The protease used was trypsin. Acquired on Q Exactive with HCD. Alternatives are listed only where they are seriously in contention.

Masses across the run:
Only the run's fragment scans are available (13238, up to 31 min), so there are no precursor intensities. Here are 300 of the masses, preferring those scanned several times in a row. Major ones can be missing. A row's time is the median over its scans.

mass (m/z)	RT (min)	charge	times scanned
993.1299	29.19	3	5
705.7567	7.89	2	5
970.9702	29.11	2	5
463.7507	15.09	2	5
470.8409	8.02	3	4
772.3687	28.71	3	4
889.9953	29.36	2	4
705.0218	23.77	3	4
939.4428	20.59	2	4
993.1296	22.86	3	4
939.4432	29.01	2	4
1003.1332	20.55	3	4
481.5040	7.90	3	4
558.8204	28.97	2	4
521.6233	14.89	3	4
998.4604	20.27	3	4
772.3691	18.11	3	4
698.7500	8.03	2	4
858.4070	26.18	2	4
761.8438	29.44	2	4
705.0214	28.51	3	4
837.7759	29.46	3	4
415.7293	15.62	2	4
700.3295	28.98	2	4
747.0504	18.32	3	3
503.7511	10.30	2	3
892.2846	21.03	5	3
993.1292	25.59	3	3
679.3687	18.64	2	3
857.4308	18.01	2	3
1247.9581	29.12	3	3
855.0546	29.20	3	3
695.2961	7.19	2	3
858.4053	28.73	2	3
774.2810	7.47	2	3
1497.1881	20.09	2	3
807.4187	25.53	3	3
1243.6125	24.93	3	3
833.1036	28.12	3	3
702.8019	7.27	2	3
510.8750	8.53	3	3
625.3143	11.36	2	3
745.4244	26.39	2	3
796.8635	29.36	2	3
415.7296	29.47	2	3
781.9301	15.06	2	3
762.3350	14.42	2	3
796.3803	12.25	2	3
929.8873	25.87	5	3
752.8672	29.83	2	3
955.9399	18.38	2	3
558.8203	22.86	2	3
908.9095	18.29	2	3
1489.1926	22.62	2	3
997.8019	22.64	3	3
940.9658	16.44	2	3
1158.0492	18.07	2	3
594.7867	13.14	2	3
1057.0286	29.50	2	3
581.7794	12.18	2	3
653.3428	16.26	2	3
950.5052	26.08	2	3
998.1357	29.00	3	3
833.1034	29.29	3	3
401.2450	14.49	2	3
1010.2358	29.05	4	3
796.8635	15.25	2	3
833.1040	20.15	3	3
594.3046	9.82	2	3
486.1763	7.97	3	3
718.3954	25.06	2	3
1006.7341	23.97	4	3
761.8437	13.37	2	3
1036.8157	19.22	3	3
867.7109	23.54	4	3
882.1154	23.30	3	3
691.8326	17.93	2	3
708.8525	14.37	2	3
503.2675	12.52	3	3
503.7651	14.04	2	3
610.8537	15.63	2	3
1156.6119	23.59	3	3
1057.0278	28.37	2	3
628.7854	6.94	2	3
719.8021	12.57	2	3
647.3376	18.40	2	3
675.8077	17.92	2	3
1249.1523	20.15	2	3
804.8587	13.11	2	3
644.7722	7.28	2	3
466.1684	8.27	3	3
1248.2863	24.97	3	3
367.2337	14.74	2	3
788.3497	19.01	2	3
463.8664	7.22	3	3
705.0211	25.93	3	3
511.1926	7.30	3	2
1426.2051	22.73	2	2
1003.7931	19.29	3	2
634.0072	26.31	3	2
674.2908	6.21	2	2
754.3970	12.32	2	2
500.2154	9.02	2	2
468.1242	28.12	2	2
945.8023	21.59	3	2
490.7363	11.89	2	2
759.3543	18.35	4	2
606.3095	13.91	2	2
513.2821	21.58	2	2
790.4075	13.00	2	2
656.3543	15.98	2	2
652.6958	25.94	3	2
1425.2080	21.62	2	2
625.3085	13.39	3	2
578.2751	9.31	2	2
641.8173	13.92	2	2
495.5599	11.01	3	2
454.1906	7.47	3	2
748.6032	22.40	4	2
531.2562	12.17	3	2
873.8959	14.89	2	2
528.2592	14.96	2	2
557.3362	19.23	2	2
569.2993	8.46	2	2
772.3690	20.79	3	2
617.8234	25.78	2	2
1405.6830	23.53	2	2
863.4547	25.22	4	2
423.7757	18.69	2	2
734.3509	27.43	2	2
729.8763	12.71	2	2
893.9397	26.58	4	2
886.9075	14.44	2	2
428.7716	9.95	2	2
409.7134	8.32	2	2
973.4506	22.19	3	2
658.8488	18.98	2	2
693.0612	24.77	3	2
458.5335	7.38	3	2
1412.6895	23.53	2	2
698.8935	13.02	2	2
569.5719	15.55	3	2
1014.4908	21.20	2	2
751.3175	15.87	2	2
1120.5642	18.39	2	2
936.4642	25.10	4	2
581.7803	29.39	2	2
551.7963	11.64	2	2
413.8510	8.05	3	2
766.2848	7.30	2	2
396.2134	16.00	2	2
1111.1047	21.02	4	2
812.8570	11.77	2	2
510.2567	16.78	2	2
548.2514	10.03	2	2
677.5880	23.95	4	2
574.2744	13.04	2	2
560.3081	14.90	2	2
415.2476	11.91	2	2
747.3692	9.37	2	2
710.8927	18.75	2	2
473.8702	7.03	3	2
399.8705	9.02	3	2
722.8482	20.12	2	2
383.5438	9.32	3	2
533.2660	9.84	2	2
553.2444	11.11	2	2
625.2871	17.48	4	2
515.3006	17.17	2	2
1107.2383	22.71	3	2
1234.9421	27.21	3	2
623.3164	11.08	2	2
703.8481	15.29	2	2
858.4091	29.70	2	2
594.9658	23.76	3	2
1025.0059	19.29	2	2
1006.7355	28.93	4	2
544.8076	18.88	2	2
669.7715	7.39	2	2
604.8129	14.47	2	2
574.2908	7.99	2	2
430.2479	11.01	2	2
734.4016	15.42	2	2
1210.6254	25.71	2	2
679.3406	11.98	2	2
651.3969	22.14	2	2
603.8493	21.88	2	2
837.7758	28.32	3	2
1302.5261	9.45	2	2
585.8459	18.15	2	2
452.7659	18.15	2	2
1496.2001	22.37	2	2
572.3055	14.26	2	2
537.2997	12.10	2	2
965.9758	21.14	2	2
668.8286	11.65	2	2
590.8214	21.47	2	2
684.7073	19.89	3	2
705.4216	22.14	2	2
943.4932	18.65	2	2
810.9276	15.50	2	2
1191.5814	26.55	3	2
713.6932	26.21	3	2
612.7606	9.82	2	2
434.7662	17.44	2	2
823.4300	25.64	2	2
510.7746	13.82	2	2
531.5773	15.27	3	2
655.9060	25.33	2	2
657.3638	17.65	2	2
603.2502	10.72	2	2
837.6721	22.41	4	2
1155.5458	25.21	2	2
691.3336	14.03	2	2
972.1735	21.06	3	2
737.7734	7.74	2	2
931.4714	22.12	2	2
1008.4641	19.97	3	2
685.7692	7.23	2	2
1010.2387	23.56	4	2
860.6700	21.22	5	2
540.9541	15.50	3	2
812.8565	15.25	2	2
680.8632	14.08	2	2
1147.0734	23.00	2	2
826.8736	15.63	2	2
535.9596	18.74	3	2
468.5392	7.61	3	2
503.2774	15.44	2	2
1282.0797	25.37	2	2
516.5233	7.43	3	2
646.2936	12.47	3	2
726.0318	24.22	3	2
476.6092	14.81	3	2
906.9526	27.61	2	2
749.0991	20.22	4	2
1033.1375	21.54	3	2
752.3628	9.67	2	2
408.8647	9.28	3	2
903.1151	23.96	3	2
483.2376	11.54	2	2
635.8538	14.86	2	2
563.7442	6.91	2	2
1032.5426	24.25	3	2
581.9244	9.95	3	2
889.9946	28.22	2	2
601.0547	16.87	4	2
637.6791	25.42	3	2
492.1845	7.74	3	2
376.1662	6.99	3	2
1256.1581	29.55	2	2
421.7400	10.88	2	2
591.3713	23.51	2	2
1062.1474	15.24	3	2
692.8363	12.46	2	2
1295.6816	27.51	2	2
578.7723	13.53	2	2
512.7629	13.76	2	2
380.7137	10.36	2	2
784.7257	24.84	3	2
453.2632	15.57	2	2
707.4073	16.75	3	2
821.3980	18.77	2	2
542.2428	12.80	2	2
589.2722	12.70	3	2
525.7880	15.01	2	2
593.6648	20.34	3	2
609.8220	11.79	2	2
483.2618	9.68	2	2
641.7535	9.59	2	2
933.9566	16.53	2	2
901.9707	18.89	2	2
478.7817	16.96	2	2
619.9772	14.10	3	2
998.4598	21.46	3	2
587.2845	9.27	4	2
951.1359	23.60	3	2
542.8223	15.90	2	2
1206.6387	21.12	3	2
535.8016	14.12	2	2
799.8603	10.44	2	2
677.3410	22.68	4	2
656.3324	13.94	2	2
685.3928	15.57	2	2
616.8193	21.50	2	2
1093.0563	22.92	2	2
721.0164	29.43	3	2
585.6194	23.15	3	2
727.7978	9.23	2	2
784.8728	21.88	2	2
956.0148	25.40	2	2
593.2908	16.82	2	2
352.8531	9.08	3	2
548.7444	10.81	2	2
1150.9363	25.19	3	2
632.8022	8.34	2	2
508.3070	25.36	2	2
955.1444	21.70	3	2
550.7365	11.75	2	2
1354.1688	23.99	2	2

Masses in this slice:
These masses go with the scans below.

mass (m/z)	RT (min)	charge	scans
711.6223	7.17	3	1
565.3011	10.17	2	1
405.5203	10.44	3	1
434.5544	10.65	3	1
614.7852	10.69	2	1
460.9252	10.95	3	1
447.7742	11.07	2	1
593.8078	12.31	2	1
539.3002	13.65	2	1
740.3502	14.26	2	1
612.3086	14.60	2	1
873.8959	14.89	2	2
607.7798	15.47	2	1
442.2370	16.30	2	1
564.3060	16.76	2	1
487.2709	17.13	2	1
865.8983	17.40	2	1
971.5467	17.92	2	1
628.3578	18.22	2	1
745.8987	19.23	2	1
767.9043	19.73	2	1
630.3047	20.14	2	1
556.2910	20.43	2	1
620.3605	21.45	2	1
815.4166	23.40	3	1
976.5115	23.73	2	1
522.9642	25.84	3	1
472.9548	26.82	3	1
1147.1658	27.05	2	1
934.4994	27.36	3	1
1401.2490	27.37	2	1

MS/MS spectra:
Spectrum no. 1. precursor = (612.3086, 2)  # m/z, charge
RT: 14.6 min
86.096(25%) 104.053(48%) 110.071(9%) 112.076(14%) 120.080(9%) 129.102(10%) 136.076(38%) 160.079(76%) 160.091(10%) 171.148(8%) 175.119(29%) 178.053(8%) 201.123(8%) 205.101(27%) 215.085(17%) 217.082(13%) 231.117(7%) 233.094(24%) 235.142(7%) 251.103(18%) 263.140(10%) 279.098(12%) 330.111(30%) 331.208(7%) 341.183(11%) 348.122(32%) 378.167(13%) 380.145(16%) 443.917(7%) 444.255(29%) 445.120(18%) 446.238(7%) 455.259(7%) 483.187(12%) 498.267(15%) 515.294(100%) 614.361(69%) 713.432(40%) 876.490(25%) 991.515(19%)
Sequence: MTDYVVPSGVR [very high]
Peak assignments: 104.053 = Imm-M; 136.076 = Imm-Y; 175.119 = y1; 205.101 = a2; 215.085 = b2-H2O; 217.082 = internal-TD; 233.094 = b2; 235.142 = internal-YV-CO; 251.103 = internal-DY-CO; 263.140 = internal-YV; 279.098 = internal-DY; 330.111 = b3-H2O; 331.208 = y3; 341.183 = internal-VPSG; 348.122 = b3; 378.167 = internal-DYV; 380.145 = internal-TDY; 498.267 = y5-NH3; 515.294 = y5; 614.361 = y6; 713.432 = y7; 876.490 = y8; 991.515 = y9

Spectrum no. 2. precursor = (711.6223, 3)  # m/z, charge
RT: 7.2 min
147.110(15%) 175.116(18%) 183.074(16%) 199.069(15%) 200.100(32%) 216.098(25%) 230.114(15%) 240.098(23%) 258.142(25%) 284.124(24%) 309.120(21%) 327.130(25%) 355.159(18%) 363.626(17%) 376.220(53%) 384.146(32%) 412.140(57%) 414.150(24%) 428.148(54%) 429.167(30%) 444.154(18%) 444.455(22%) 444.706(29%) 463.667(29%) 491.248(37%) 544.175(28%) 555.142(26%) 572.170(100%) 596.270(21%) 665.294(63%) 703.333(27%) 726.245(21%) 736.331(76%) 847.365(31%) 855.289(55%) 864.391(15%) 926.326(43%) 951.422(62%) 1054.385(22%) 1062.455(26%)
Sequence: C(cam)GGHC(cam)PGEAQQSQAC(pam)DTQK [high]
Peak assignments: 216.098 = internal-QS; 230.114 = internal-TQ; 258.142 = y2-NH3; 284.124 = internal-PGE; 355.159 = internal-PGEA; 363.626 = b7^2; 376.220 = y3; 384.146 = a4; 412.140 = b4; 428.148 = b8^2; 444.154 = internal-C(cam)PGE; 463.667 = b9^2; 491.248 = y4; 544.175 = a5; 572.170 = b5; 665.294 = y5; 726.245 = b7; 736.331 = y6; 847.365 = y7-NH3; 855.289 = b8; 864.391 = y7; 926.326 = b9; 951.422 = y8; 1054.385 = b10; 1062.455 = y9-NH3

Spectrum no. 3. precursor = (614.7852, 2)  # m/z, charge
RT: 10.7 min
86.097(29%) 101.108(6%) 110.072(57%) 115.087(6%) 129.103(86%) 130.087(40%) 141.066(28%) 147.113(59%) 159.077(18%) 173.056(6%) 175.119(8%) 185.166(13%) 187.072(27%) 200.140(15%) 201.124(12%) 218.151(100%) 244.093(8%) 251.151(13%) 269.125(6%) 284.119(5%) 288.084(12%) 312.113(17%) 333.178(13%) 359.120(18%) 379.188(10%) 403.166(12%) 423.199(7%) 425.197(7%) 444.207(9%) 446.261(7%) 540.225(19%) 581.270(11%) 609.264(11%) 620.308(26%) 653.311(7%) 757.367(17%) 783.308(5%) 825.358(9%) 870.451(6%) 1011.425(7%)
Sequence: ADGDLHC(pam)LDAK [high]
Peak assignments: 86.097 = Imm-L/I; 101.108 = Imm-K; 110.072 = Imm-H; 129.103 = y1-H2O; 130.087 = y1-NH3; 147.113 = y1; 159.077 = a2; 173.056 = internal-DG; 187.072 = b2; 200.140 = y2-H2O; 201.124 = y2-NH3; 218.151 = y2; 244.093 = b3; 251.151 = internal-LH; 284.119 = internal-HC(pam)-CO; 288.084 = internal-DGD; 312.113 = internal-HC(pam); 333.178 = y3; 359.120 = b4; 379.188 = y6^2; 403.166 = internal-C(pam)LD; 423.199 = internal-GDLH; 425.197 = internal-LHC(pam); 446.261 = y4; 540.225 = internal-DLHC(pam); 581.270 = a6; 609.264 = b6; 620.308 = y5; 757.367 = y6; 783.308 = b7; 870.451 = y7; 1011.425 = b9

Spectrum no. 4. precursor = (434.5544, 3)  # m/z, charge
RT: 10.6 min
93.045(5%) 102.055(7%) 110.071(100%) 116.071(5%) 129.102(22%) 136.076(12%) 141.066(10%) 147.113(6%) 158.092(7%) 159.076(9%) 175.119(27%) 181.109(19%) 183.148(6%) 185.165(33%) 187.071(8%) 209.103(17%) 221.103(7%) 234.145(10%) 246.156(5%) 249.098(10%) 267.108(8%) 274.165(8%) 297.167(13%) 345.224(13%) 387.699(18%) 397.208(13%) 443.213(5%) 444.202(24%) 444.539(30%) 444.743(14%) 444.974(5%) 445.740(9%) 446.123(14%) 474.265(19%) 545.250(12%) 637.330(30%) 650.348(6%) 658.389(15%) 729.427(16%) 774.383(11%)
Sequence: IVGEEHYEVAR [very high]
Peak assignments: 102.055 = Imm-E; 110.071 = Imm-H; 136.076 = Imm-Y; 158.092 = y1-NH3; 159.076 = internal-GE-CO; 175.119 = y1; 185.165 = a2; 187.071 = internal-GE; 246.156 = y2; 249.098 = internal-EH-H2O; 267.108 = internal-EH; 345.224 = y3; 387.699 = y6^2; 443.213 = y7-H2O^2; 474.265 = y4; 545.250 = y9^2; 637.330 = y5; 774.383 = y6

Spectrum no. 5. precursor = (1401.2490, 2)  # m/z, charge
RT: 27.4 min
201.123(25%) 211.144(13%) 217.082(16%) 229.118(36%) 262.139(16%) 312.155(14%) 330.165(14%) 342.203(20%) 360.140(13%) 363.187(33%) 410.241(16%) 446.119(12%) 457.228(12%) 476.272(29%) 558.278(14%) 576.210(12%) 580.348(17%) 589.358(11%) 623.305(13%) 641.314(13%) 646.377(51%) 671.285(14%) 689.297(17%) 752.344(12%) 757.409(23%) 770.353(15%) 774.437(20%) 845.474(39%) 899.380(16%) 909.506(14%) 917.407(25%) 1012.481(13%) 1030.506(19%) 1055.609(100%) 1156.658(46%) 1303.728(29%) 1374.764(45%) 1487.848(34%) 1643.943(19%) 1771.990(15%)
Sequence: DLLDTTEELGAGVIAFTPLAQGLLTDK [very high]
Peak assignments: 201.123 = a2; 211.144 = internal-PL; 217.082 = internal-DT; 229.118 = b2; 262.139 = y2; 312.155 = internal-LDT-H2O; 330.165 = internal-LDT; 342.203 = b3; 360.140 = internal-TEE; 363.187 = y3; 410.241 = internal-PLAQ; 457.228 = b4; 476.272 = y4; 558.278 = b5; 580.348 = internal-PLAQGL; 589.358 = y5; 641.314 = b6-H2O; 646.377 = y6; 757.409 = y7-NH3; 770.353 = b7-H2O; 774.437 = y7; 845.474 = y8; 917.407 = b8; 1012.481 = b9-H2O; 1055.609 = y10; 1156.658 = y11; 1303.728 = y12; 1374.764 = y13; 1487.848 = y14; 1643.943 = y16; 1771.990 = y18

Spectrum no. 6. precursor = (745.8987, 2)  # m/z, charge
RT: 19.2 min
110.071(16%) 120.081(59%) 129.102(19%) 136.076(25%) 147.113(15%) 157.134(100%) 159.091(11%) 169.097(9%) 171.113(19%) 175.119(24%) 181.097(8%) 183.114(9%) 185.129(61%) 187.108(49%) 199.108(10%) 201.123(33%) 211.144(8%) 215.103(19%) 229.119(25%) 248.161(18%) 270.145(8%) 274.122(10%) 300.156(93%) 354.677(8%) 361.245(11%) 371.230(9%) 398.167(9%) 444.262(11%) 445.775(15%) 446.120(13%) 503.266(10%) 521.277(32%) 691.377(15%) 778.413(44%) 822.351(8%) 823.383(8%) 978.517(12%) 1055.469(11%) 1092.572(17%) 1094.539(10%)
Sequence: AIDVNSISGLC(cam)LTK [very high]
Peak assignments: 129.102 = y1-H2O; 147.113 = y1; 157.134 = a2; 171.113 = internal-GL; 183.114 = internal-SI-H2O; 185.129 = b2; 187.108 = internal-DV-CO; 201.123 = internal-SI; 215.103 = internal-DV; 229.119 = internal-ID; 248.161 = y2; 274.122 = internal-LC(cam); 300.156 = b3; 361.245 = y3; 371.230 = internal-ISGL; 503.266 = y4-H2O; 521.277 = y4; 691.377 = y6; 778.413 = y7; 1092.572 = y10

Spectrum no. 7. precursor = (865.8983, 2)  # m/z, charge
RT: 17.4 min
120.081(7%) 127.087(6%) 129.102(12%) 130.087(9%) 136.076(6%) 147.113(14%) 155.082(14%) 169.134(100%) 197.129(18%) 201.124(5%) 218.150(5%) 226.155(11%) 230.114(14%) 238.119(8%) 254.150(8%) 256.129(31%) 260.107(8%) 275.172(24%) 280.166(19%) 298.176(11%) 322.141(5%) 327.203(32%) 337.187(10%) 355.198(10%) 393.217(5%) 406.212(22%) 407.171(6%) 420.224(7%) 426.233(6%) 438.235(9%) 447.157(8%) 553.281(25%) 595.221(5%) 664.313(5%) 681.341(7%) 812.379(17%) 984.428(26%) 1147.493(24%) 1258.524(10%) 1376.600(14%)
Sequence: TGPVTQYGDMQFMGAK [very high]
Peak assignments: 120.081 = Imm-F; 127.087 = internal-GP-CO; 129.102 = y1-H2O; 130.087 = y1-NH3; 136.076 = Imm-Y; 147.113 = y1; 155.082 = internal-GP; 169.134 = internal-PV-CO; 197.129 = internal-PV; 201.124 = y2-NH3; 218.150 = y2; 230.114 = internal-TQ; 238.119 = b3-H2O; 254.150 = internal-GPV; 256.129 = b3; 260.107 = internal-MQ; 275.172 = y3; 280.166 = internal-PVT-H2O; 298.176 = internal-PVT; 327.203 = a4; 337.187 = b4-H2O; 355.198 = b4; 406.212 = y4; 426.233 = internal-PVTQ; 438.235 = b5-H2O; 553.281 = y5; 664.313 = y6-NH3; 681.341 = y6; 812.379 = y7; 984.428 = y9; 1147.493 = y10; 1258.524 = y11-NH3; 1376.600 = y12

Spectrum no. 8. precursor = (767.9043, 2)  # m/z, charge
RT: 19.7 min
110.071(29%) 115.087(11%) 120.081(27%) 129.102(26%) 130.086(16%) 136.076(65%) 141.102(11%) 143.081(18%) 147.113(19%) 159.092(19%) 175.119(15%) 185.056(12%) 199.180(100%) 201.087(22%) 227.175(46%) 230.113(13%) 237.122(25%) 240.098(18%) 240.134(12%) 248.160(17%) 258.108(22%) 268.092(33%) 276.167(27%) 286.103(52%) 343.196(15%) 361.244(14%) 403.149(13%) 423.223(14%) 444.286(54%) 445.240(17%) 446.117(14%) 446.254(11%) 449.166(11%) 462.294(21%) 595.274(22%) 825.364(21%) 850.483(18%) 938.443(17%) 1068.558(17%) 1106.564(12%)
Sequence: LIAEGLITEGDFEK [high]
Peak assignments: 120.081 = Imm-F; 129.102 = y1-H2O; 130.086 = y1-NH3; 147.113 = y1; 199.180 = a2; 227.175 = b2; 240.098 = internal-AEG-H2O; 258.108 = internal-AEG; 403.149 = internal-TEGD; 423.223 = y3; 449.166 = internal-EGDF; 595.274 = y5; 825.364 = y7; 938.443 = y8
Probable co-eluting peptide: DSTYSMSSTLTLTK, 2+, precursor 767.87. Ions: 248.160 = y2; 361.244 = y3; 462.294 = y4; 850.483 = y8; 1068.558 = y10

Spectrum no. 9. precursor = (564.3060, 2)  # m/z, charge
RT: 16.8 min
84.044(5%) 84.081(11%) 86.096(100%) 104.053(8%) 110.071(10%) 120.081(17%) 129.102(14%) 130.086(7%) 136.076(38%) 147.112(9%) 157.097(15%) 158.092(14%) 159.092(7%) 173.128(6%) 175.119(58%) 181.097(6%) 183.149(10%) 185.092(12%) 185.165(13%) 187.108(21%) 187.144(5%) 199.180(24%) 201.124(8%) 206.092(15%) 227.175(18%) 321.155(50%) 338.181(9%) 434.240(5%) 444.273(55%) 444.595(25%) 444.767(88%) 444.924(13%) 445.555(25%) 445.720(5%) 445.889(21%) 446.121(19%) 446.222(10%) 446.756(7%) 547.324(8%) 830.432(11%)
Sequence: SPIGELIENR [low]
Peak assignments: 84.044 = Imm-E-H2O; 86.096 = Imm-L/I; 157.097 = a2; 158.092 = y1-NH3; 175.119 = y1; 185.092 = b2; 830.432 = y7

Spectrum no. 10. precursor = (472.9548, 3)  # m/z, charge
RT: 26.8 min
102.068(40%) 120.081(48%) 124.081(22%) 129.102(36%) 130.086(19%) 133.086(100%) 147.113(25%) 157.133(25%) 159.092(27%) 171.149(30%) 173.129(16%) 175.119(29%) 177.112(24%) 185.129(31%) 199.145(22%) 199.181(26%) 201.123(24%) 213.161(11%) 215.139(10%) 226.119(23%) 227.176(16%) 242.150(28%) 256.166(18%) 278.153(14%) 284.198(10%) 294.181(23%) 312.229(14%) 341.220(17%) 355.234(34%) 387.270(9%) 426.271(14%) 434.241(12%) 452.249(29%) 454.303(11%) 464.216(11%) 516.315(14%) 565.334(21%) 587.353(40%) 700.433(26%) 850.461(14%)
Sequence: VVIAAIGDLLGTFK [very high]
Peak assignments: 120.081 = Imm-F; 129.102 = y1-H2O; 130.086 = y1-NH3; 147.113 = y1; 171.149 = a2; 199.145 = b2; 242.150 = internal-AIG; 256.166 = internal-IAA; 284.198 = internal-VIA; 294.181 = y2; 312.229 = b3; 355.234 = internal-VIAA; 434.241 = y4-H2O; 452.249 = y4; 454.303 = b5; 565.334 = y5; 850.461 = y8

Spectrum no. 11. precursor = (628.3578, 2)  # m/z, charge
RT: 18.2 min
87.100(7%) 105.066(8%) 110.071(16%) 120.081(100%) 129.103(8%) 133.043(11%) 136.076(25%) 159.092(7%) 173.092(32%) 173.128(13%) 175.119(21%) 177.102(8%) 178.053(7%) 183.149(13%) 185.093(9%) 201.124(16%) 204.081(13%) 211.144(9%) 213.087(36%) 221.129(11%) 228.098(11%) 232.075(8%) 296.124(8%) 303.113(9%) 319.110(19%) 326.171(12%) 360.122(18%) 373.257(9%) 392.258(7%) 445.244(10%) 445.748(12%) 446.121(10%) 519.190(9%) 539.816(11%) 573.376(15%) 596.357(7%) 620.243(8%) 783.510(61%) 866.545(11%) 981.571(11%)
Sequence: LPDM(ox)PITVVVR [very high]
Peak assignments: 175.119 = y1; 183.149 = a2; 211.144 = b2; 326.171 = b3; 360.122 = internal-PDM(ox); 373.257 = y3; 392.258 = y7^2; 573.376 = y5; 596.357 = prec-CH4SO^2; 783.510 = y7; 866.545 = y8-CH4SO; 981.571 = y9-CH4SO

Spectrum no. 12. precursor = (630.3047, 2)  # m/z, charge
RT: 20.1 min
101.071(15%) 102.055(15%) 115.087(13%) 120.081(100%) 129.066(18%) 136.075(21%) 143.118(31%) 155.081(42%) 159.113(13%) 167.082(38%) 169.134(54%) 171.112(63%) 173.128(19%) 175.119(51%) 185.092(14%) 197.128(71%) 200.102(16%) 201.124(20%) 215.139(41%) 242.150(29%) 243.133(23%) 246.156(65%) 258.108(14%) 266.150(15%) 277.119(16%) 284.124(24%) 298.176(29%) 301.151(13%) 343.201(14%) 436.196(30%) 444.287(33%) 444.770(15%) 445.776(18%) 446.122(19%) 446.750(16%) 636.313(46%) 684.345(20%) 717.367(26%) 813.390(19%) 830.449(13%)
Sequence: GLFEEYAAFGR [high]
Peak assignments: 102.055 = Imm-E; 120.081 = Imm-F; 136.075 = Imm-Y; 143.118 = a2; 171.112 = b2; 175.119 = y1; 684.345 = y6; 813.390 = y7

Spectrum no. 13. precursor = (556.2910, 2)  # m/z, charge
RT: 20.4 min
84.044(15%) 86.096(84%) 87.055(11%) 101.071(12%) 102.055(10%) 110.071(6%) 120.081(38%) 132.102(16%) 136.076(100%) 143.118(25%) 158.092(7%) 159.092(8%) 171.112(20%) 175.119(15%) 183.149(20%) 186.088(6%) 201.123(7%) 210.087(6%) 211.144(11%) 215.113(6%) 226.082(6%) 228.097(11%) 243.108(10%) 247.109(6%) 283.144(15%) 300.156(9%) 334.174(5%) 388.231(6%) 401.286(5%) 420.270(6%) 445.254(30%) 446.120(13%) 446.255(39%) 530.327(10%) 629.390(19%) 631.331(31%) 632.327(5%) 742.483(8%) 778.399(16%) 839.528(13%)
Sequence: GLYFWGGVGR [high]
Peak assignments: 86.096 = Imm-L/I; 120.081 = Imm-F; 136.076 = Imm-Y; 143.118 = a2; 158.092 = y1-NH3; 159.092 = Imm-W; 171.112 = b2; 175.119 = y1; 215.113 = y2-NH3; 334.174 = b3; 388.231 = y4; 445.254 = y5; 631.331 = y6; 778.399 = y7

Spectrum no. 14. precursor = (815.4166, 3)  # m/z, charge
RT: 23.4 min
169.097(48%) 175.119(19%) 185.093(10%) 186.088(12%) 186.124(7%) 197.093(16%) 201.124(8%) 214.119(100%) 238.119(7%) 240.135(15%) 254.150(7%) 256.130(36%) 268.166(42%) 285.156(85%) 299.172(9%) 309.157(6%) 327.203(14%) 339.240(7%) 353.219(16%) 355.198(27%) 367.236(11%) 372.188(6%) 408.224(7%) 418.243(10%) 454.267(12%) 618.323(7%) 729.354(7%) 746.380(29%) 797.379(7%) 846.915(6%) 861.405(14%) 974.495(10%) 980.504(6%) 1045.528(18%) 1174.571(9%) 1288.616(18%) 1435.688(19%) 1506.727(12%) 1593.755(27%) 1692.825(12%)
Sequence: VNAISPAVVSAFNEALDQAEKDR [very high]
Peak assignments: 169.097 = internal-PA; 175.119 = y1; 185.093 = internal-SP; 186.088 = internal-NA; 186.124 = a2; 197.093 = b2-NH3; 201.124 = internal-IS; 214.119 = b2; 238.119 = internal-SPA-H2O; 256.130 = internal-SPA; 268.166 = internal-PAV; 285.156 = b3; 299.172 = internal-NAI; 355.198 = internal-SPAV; 367.236 = internal-PAVV; 418.243 = y3; 454.267 = internal-PAVVS; 618.323 = y5; 729.354 = y6-NH3; 746.380 = y6; 797.379 = y14^2; 846.915 = y15^2; 861.405 = y7; 974.495 = y8; 980.504 = y18^2; 1045.528 = y9; 1174.571 = y10; 1288.616 = y11; 1435.688 = y12; 1506.727 = y13; 1593.755 = y14; 1692.825 = y15

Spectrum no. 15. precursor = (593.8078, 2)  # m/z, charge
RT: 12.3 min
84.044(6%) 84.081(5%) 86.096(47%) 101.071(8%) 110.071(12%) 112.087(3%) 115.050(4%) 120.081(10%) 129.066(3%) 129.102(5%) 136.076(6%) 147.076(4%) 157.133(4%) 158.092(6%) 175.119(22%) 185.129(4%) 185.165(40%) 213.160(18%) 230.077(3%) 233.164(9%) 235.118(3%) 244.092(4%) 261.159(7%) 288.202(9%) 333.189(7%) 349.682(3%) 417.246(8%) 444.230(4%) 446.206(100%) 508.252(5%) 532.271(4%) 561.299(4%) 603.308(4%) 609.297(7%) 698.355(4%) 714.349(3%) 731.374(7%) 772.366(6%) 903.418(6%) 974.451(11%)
Sequence: VLAGDQADELR [very high]
Peak assignments: 84.044 = Imm-E-H2O; 86.096 = Imm-L/I; 101.071 = Imm-Q; 112.087 = Imm-R-NH3; 129.066 = internal-AG; 157.133 = internal-LA-CO; 158.092 = y1-NH3; 175.119 = y1; 185.129 = internal-LA; 185.165 = a2; 213.160 = b2; 244.092 = internal-DQ; 288.202 = y2; 417.246 = y3; 532.271 = y4; 603.308 = y5; 714.349 = y6-NH3; 731.374 = y6; 903.418 = y8; 974.451 = y9

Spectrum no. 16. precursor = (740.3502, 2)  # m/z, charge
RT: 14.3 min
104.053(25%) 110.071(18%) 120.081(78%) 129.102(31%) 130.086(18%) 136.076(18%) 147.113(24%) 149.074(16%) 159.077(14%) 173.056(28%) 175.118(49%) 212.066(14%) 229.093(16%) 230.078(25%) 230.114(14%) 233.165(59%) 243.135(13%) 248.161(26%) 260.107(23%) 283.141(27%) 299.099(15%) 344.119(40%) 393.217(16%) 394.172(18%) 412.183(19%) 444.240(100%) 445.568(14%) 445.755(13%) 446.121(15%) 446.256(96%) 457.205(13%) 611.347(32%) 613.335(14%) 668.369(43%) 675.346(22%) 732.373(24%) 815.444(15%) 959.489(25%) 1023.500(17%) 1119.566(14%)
Sequence: DGGNLGSFGPGQM(ox)VK [very high]
Peak assignments: 104.053 = Imm-M; 120.081 = Imm-F; 129.102 = y1-H2O; 130.086 = y1-NH3; 147.113 = y1; 173.056 = b2; 212.066 = b3-H2O; 229.093 = internal-GGN; 230.078 = b3; 283.141 = internal-PGQ; 344.119 = b4; 393.217 = y3; 457.205 = b5; 668.369 = y7-CH4SO; 675.346 = y6; 732.373 = y7; 815.444 = y8-CH4SO; 1023.500 = y10

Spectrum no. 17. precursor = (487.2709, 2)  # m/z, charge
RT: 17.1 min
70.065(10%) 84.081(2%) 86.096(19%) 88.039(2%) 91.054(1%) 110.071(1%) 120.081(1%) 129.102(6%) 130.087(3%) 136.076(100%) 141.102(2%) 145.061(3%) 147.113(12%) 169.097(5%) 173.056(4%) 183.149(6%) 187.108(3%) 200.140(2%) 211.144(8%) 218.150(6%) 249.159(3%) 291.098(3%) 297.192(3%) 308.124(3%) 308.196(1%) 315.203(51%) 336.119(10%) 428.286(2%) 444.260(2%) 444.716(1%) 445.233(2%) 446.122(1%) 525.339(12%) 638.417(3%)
Sequence: DGYIPLPAK [very high]
Peak assignments: 70.065 = Imm-P; 84.081 = Imm-K-NH3; 86.096 = Imm-L/I; 88.039 = a1; 129.102 = y1-H2O; 130.087 = y1-NH3; 136.076 = Imm-Y; 141.102 = internal-PA-CO; 145.061 = a2; 147.113 = y1; 169.097 = internal-PA; 173.056 = b2; 183.149 = internal-IP-CO; 200.140 = y2-H2O; 211.144 = internal-IP; 218.150 = y2; 297.192 = y3-H2O; 308.124 = a3; 308.196 = internal-PLP; 315.203 = y3; 336.119 = b3; 428.286 = y4; 525.339 = y5; 638.417 = y6

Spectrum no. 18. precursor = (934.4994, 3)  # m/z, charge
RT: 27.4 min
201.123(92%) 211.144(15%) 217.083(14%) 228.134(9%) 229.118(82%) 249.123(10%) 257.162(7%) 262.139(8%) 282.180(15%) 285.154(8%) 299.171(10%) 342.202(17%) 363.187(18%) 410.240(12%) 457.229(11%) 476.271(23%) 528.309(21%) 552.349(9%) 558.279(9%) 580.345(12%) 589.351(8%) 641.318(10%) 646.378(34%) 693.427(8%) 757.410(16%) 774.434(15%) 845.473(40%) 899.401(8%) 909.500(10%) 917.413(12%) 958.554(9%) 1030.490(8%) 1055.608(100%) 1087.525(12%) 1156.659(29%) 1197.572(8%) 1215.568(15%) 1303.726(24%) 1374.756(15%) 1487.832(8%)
Same neutral mass as scan 5, in a different charge state and at about the same time. The peaks in common include that scan's y6, y7, y8, y10, y11, y12, y13 and y14.
Sequence: DLLDTTEELGAGVIAFTPLAQGLLTDK [very high]
Peak assignments: 201.123 = a2; 211.144 = internal-PL; 217.083 = internal-DT; 228.134 = internal-AGV; 229.118 = b2; 249.123 = internal-FT; 262.139 = y2; 282.180 = internal-PLA; 285.154 = internal-GAGV; 299.171 = internal-QGL; 342.202 = b3; 363.187 = y3; 410.240 = internal-PLAQ; 457.229 = b4; 476.271 = y4; 528.309 = y10^2; 558.279 = b5; 580.345 = internal-PLAQGL; 589.351 = y5; 641.318 = b6-H2O; 646.378 = y6; 757.410 = y7-NH3; 774.434 = y7; 845.473 = y8; 899.401 = b8-H2O; 917.413 = b8; 958.554 = y9; 1030.490 = b9; 1055.608 = y10; 1087.525 = b10; 1156.659 = y11; 1197.572 = b12-H2O; 1215.568 = b12; 1303.726 = y12; 1374.756 = y13; 1487.832 = y14

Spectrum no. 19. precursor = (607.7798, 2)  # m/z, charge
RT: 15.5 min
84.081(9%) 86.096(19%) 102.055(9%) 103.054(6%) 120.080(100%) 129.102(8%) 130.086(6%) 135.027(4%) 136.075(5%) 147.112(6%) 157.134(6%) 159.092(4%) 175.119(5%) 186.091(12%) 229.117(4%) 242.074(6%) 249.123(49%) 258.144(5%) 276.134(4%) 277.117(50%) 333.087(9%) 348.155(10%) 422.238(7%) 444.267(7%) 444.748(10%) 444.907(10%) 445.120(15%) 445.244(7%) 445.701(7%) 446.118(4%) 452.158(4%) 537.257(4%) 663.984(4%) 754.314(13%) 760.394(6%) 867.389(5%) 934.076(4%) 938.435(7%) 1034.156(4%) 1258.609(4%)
Sequence: FEALGC(cam)DFQK [very high]
Peak assignments: 84.081 = Imm-K-NH3; 86.096 = Imm-L/I; 102.055 = Imm-E; 120.080 = Imm-F; 129.102 = y1-H2O; 130.086 = y1-NH3; 147.112 = y1; 249.123 = a2; 258.144 = y2-NH3; 276.134 = internal-FQ; 277.117 = b2; 333.087 = internal-GC(cam)D; 348.155 = b3; 422.238 = y3; 754.314 = y6; 938.435 = y8

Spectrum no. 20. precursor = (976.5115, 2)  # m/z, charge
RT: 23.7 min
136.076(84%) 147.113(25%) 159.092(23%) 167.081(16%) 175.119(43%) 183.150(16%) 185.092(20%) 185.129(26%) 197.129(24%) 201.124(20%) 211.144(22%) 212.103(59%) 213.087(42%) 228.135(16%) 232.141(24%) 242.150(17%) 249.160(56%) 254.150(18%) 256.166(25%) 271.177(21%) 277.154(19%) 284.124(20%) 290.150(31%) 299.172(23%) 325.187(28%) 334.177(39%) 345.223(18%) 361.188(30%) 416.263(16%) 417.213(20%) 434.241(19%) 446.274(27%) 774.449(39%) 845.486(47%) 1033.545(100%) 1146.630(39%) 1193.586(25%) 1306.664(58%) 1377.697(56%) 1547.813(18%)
Sequence: YIGAGLAC(cam)LGMAGTSLALGR [very high]
Peak assignments: 136.076 = Imm-Y; 175.119 = y1; 185.129 = internal-LA; 201.124 = internal-SL; 232.141 = y2; 242.150 = internal-IGA; 249.160 = a2; 277.154 = b2; 299.172 = internal-IGAG; 334.177 = b3; 345.223 = y3; 416.263 = y4; 774.449 = y8; 845.486 = y9; 1033.545 = y11; 1146.630 = y12; 1306.664 = y13; 1377.697 = y14; 1547.813 = y16

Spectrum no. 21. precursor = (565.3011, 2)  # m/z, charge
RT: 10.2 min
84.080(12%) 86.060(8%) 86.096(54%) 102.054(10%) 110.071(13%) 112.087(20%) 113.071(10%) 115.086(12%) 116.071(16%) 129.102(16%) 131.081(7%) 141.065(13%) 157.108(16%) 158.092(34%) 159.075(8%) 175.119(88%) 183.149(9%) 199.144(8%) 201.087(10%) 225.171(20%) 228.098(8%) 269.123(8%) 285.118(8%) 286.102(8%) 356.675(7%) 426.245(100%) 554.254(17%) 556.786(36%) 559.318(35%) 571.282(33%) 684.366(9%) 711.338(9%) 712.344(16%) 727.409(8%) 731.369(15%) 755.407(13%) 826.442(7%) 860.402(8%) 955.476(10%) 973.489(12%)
Sequence: RLEGDLAAER [very high]
Peak assignments: 86.096 = Imm-L/I; 102.054 = Imm-E; 112.087 = Imm-R-NH3; 157.108 = y1-H2O; 158.092 = y1-NH3; 175.119 = y1; 201.087 = internal-AE; 554.254 = b5-NH3; 556.786 = prec-NH3^2; 559.318 = y5; 571.282 = b5; 684.366 = b6; 727.409 = a7; 731.369 = y7; 755.407 = b7; 826.442 = b8; 860.402 = y8; 955.476 = b9; 973.489 = y9

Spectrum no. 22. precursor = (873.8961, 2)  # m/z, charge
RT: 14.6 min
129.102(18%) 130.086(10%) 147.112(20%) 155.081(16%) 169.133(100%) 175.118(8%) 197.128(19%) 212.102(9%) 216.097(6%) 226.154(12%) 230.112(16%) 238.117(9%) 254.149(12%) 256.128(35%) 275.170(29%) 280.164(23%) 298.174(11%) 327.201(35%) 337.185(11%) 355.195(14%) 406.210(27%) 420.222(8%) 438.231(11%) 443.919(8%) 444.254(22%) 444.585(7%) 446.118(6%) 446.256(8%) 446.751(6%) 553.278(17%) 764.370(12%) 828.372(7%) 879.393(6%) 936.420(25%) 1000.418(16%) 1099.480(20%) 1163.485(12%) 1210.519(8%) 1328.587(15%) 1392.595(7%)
Against scan 7, this peptide measures about 16.00 Da heavier. Recurring here: that scan's b3, b4, y1, y3, y4 and y5. Shifted by that mass: that scan's y7 to 828.372, y9 to 1000.418, y10 to 1163.485, y12 to 1392.595.
Sequence: TGPVTQYGDM(ox)QFMGAK [very high]
Peak assignments: 129.102 = y1-H2O; 130.086 = y1-NH3; 147.112 = y1; 238.117 = b3-H2O; 254.149 = internal-GPV; 256.128 = b3; 275.170 = y3; 280.164 = internal-PVT-H2O; 298.174 = internal-PVT; 327.201 = a4; 337.185 = b4-H2O; 355.195 = b4; 406.210 = y4; 438.231 = b5-H2O; 553.278 = y5; 764.370 = y7-CH4SO; 828.372 = y7; 879.393 = y8-CH4SO; 936.420 = y9-CH4SO; 1000.418 = y9; 1099.480 = y10-CH4SO; 1163.485 = y10; 1328.587 = y12-CH4SO; 1392.595 = y12

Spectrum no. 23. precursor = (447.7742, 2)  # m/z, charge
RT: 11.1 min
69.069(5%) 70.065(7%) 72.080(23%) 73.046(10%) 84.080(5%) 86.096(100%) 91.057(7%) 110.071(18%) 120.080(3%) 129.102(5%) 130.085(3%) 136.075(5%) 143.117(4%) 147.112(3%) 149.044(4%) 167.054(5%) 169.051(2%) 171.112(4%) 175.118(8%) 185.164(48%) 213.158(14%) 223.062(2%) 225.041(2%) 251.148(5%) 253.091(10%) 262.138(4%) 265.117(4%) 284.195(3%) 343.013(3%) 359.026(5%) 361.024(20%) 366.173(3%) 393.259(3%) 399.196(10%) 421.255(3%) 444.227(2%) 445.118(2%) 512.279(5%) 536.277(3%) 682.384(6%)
Sequence: IVAVLHDK [very high]
Peak assignments: 72.080 = Imm-V; 84.080 = Imm-K-NH3; 86.096 = Imm-L/I; 110.071 = Imm-H; 129.102 = y1-H2O; 130.085 = y1-NH3; 143.117 = internal-VA-CO; 147.112 = y1; 171.112 = internal-VA; 185.164 = a2; 213.158 = b2; 251.148 = internal-LH; 253.091 = internal-HD; 262.138 = y2; 284.195 = b3; 366.173 = internal-LHD; 399.196 = y3; 421.255 = internal-AVLH; 512.279 = y4; 682.384 = y6

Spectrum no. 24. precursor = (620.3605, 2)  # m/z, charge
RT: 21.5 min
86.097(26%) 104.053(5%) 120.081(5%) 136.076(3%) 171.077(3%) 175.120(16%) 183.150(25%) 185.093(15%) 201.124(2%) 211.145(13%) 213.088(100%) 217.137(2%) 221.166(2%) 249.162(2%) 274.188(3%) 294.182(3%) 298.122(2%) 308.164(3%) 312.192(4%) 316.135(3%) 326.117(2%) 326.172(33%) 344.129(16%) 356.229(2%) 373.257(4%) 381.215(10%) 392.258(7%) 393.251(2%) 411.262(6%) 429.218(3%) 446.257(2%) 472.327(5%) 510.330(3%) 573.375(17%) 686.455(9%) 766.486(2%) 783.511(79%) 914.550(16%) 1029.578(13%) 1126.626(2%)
Compared with scan 11, the neutral mass is about 15.99 Da lighter. Shared peaks include that scan's b2, b3, y1, y3, y5, y7 and y7^2.
Sequence: LPDMPITVVVR [very high]
Peak assignments: 86.097 = Imm-L/I; 104.053 = Imm-M; 175.120 = y1; 183.150 = a2; 185.093 = internal-PD-CO; 201.124 = internal-TV; 211.145 = b2; 213.088 = internal-PD; 274.188 = y2; 294.182 = internal-PIT-H2O; 308.164 = b3-H2O; 312.192 = internal-PIT; 326.172 = b3; 344.129 = internal-PDM; 356.229 = y3-NH3; 373.257 = y3; 392.258 = y7^2; 411.262 = internal-PITV; 472.327 = y4; 510.330 = internal-PITVV; 573.375 = y5; 686.455 = y6; 766.486 = y7-NH3; 783.511 = y7; 914.550 = y8; 1029.578 = y9; 1126.626 = y10

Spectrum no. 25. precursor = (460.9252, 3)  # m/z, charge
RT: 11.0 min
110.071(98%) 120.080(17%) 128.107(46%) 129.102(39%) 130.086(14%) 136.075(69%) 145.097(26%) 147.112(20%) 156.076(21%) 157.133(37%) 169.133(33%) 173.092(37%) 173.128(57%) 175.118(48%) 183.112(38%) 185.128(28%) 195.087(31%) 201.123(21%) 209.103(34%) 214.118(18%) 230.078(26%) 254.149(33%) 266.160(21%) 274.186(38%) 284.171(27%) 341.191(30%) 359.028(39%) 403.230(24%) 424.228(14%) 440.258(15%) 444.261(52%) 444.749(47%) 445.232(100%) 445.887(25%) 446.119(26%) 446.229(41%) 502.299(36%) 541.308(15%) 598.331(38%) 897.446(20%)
Sequence: VTALVNNAGTVGHK [very high]
Peak assignments: 110.071 = Imm-H; 129.102 = y1-H2O; 130.086 = y1-NH3; 147.112 = y1; 173.128 = a2; 183.112 = b2-H2O; 201.123 = b2; 254.149 = b3-H2O; 266.160 = y2-H2O; 284.171 = y2; 341.191 = y3; 440.258 = y4; 541.308 = y5; 598.331 = y6; 897.446 = y9

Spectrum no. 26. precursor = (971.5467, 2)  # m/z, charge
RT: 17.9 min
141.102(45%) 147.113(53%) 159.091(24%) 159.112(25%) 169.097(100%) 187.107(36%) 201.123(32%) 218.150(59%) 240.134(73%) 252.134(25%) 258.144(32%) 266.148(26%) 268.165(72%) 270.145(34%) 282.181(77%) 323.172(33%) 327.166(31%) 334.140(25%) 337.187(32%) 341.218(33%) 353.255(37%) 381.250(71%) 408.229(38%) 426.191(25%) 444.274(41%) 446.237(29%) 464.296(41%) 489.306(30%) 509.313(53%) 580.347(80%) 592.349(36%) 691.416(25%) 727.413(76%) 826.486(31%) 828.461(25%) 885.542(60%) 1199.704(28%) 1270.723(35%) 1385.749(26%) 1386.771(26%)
Sequence: VSVASLDAGEKPSVISAIAK [high]
Peak assignments: 147.113 = y1; 159.112 = a2; 169.097 = b2-H2O; 187.107 = b2; 201.123 = y2-NH3; 218.150 = y2; 240.134 = internal-SVA-H2O; 258.144 = internal-SVA; 268.165 = b3-H2O; 489.306 = y5; 885.542 = y9; 1199.704 = y12; 1270.723 = y13; 1385.749 = y14

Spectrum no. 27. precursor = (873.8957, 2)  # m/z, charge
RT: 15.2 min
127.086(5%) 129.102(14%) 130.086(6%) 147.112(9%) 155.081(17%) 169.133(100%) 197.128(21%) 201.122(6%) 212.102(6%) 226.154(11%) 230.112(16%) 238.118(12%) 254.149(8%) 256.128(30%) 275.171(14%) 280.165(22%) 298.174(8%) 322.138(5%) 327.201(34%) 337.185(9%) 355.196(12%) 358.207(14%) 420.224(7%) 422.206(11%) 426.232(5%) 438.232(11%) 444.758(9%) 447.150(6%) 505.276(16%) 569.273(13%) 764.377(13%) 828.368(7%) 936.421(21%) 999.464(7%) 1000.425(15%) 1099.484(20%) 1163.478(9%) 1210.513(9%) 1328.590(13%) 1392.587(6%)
Same precursor as scan 22. A modification may sit on another residue here, which would move the fragments between the two sites. Shared peaks include that scan's b3, b4, y1, y3, y7, y9, y10 and y12.
Sequence: TGPVTQYGDMQFM(ox)GAK [very high]
Peak assignments: 129.102 = y1-H2O; 130.086 = y1-NH3; 147.112 = y1; 201.122 = y2-NH3; 238.118 = b3-H2O; 254.149 = internal-GPV; 256.128 = b3; 275.171 = y3; 280.165 = internal-PVT-H2O; 298.174 = internal-PVT; 327.201 = a4; 337.185 = b4-H2O; 355.196 = b4; 358.207 = y4-CH4SO; 422.206 = y4; 426.232 = internal-PVTQ; 438.232 = b5-H2O; 505.276 = y5-CH4SO; 569.273 = y5; 764.377 = y7-CH4SO; 828.368 = y7; 936.421 = y9-CH4SO; 1000.425 = y9; 1099.484 = y10-CH4SO; 1163.478 = y10; 1328.590 = y12-CH4SO; 1392.587 = y12

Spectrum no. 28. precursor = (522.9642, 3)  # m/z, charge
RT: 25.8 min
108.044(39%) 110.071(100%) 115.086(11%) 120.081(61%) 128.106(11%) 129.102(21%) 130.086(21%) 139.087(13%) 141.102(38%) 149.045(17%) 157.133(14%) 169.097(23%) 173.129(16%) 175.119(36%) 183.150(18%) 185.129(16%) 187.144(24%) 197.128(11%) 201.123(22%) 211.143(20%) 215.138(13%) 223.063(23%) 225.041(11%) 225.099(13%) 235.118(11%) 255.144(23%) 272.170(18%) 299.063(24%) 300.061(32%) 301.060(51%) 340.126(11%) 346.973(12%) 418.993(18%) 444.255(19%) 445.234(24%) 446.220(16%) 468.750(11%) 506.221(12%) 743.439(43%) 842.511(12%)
Sequence: not identified

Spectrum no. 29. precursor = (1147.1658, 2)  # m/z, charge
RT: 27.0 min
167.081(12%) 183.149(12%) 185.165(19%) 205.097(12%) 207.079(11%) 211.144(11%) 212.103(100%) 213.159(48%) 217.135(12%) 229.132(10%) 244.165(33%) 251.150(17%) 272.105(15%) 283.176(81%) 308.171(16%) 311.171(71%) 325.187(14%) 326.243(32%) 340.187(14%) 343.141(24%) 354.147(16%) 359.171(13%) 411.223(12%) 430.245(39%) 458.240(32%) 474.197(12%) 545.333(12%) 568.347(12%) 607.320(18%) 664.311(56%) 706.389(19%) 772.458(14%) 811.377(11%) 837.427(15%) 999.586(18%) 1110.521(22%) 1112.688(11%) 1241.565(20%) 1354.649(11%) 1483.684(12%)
Sequence: VILMPLEASQVIGAVGGIGEIVK [high]
Peak assignments: 185.165 = a2; 213.159 = b2; 326.243 = b3; 545.333 = y5; 772.458 = y8; 999.586 = y11; 1112.688 = y12

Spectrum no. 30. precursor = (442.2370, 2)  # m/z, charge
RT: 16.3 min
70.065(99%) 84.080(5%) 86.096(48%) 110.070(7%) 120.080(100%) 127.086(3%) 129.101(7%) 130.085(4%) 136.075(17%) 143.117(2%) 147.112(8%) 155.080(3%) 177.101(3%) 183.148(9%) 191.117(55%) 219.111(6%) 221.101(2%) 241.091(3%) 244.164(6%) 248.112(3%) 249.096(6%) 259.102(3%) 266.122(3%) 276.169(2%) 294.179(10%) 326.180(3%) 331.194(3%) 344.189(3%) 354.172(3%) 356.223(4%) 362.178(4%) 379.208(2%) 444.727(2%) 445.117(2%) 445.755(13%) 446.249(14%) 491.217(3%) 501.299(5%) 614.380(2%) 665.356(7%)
Sequence: AFGGGSLFK [high]
Peak assignments: 84.080 = Imm-K-NH3; 86.096 = Imm-L/I; 120.080 = Imm-F; 129.101 = y1-H2O; 130.085 = y1-NH3; 147.112 = y1; 191.117 = a2; 219.111 = b2; 259.102 = internal-GGGS; 276.169 = y2-H2O; 294.179 = y2; 665.356 = y7

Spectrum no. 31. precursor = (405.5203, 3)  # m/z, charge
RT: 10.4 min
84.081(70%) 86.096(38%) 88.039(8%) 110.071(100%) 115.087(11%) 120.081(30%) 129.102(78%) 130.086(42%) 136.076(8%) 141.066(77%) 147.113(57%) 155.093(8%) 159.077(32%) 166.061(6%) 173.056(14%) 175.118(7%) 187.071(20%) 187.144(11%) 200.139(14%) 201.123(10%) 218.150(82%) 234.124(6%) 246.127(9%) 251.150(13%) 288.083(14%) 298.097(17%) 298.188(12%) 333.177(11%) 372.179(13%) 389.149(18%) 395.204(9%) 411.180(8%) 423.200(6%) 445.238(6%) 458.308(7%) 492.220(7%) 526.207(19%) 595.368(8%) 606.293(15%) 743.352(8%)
Compared with scan 3, this peptide measures about 14.02 Da lighter. Shared peaks include scan 3's b2, y1, y2 and y3. Moved by the same mass, divided by the ion's charge: scan 3's y5 to 606.293, y6 to 743.352, y6^2 to 372.179.
Sequence: ADGDLHC(cam)LDAK [very high]
Peak assignments: 84.081 = Imm-K-NH3; 86.096 = Imm-L/I; 88.039 = Imm-D; 110.071 = Imm-H; 129.102 = y1-H2O; 130.086 = y1-NH3; 147.113 = y1; 159.077 = a2; 173.056 = internal-DG; 187.071 = b2; 200.139 = y2-H2O; 201.123 = y2-NH3; 218.150 = y2; 251.150 = internal-LH; 288.083 = internal-DGD; 298.097 = internal-HC(cam); 333.177 = y3; 372.179 = y6^2; 389.149 = internal-C(cam)LD; 411.180 = internal-LHC(cam); 423.200 = internal-GDLH; 526.207 = internal-DLHC(cam); 606.293 = y5; 743.352 = y6

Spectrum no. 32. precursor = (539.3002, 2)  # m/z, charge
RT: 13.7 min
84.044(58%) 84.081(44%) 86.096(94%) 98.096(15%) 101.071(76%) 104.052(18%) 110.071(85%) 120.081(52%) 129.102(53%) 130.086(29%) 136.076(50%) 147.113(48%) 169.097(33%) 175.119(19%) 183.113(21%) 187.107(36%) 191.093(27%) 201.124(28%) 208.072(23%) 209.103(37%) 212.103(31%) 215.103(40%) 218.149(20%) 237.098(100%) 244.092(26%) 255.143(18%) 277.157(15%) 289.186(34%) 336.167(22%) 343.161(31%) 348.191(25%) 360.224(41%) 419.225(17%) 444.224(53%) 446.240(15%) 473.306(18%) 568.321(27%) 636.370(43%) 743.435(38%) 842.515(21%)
Sequence: VDQVYLAAAK [very high]
Peak assignments: 84.044 = Imm-Q-NH3; 84.081 = Imm-K-NH3; 86.096 = Imm-L/I; 101.071 = Imm-Q; 129.102 = y1-H2O; 130.086 = y1-NH3; 136.076 = Imm-Y; 147.113 = y1; 187.107 = a2; 201.124 = y2-NH3; 215.103 = b2; 218.149 = y2; 289.186 = y3; 343.161 = b3; 348.191 = internal-YLA; 360.224 = y4; 419.225 = internal-YLAA; 473.306 = y5; 636.370 = y6

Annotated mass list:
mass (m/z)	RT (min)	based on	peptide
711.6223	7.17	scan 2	C(cam)GGHC(cam)PGEAQQSQAC(pam)DTQK
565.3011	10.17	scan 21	RLEGDLAAER
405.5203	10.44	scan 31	ADGDLHC(cam)LDAK
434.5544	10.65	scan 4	IVGEEHYEVAR
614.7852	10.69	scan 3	ADGDLHC(pam)LDAK
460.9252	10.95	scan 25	VTALVNNAGTVGHK
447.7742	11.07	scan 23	IVAVLHDK
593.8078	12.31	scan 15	VLAGDQADELR
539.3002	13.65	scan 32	VDQVYLAAAK
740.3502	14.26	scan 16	DGGNLGSFGPGQM(ox)VK
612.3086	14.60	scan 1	MTDYVVPSGVR
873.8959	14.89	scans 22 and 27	TGPVTQYGDM(ox)QFMGAK
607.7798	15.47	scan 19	FEALGC(cam)DFQK
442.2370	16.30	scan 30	AFGGGSLFK
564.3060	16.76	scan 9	SPIGELIENR (uncertain)
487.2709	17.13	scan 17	DGYIPLPAK
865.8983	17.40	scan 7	TGPVTQYGDMQFMGAK
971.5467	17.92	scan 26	VSVASLDAGEKPSVISAIAK
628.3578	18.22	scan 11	LPDM(ox)PITVVVR
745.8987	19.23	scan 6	AIDVNSISGLC(cam)LTK
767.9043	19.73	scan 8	LIAEGLITEGDFEK
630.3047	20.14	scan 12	GLFEEYAAFGR
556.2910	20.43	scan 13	GLYFWGGVGR
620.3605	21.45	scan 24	LPDMPITVVVR
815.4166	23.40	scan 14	VNAISPAVVSAFNEALDQAEKDR
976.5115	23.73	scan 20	YIGAGLAC(cam)LGMAGTSLALGR
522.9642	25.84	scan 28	unlabelled
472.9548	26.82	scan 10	VVIAAIGDLLGTFK
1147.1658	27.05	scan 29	VILMPLEASQVIGAVGGIGEIVK
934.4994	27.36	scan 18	DLLDTTEELGAGVIAFTPLAQGLLTDK
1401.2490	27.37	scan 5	DLLDTTEELGAGVIAFTPLAQGLLTDK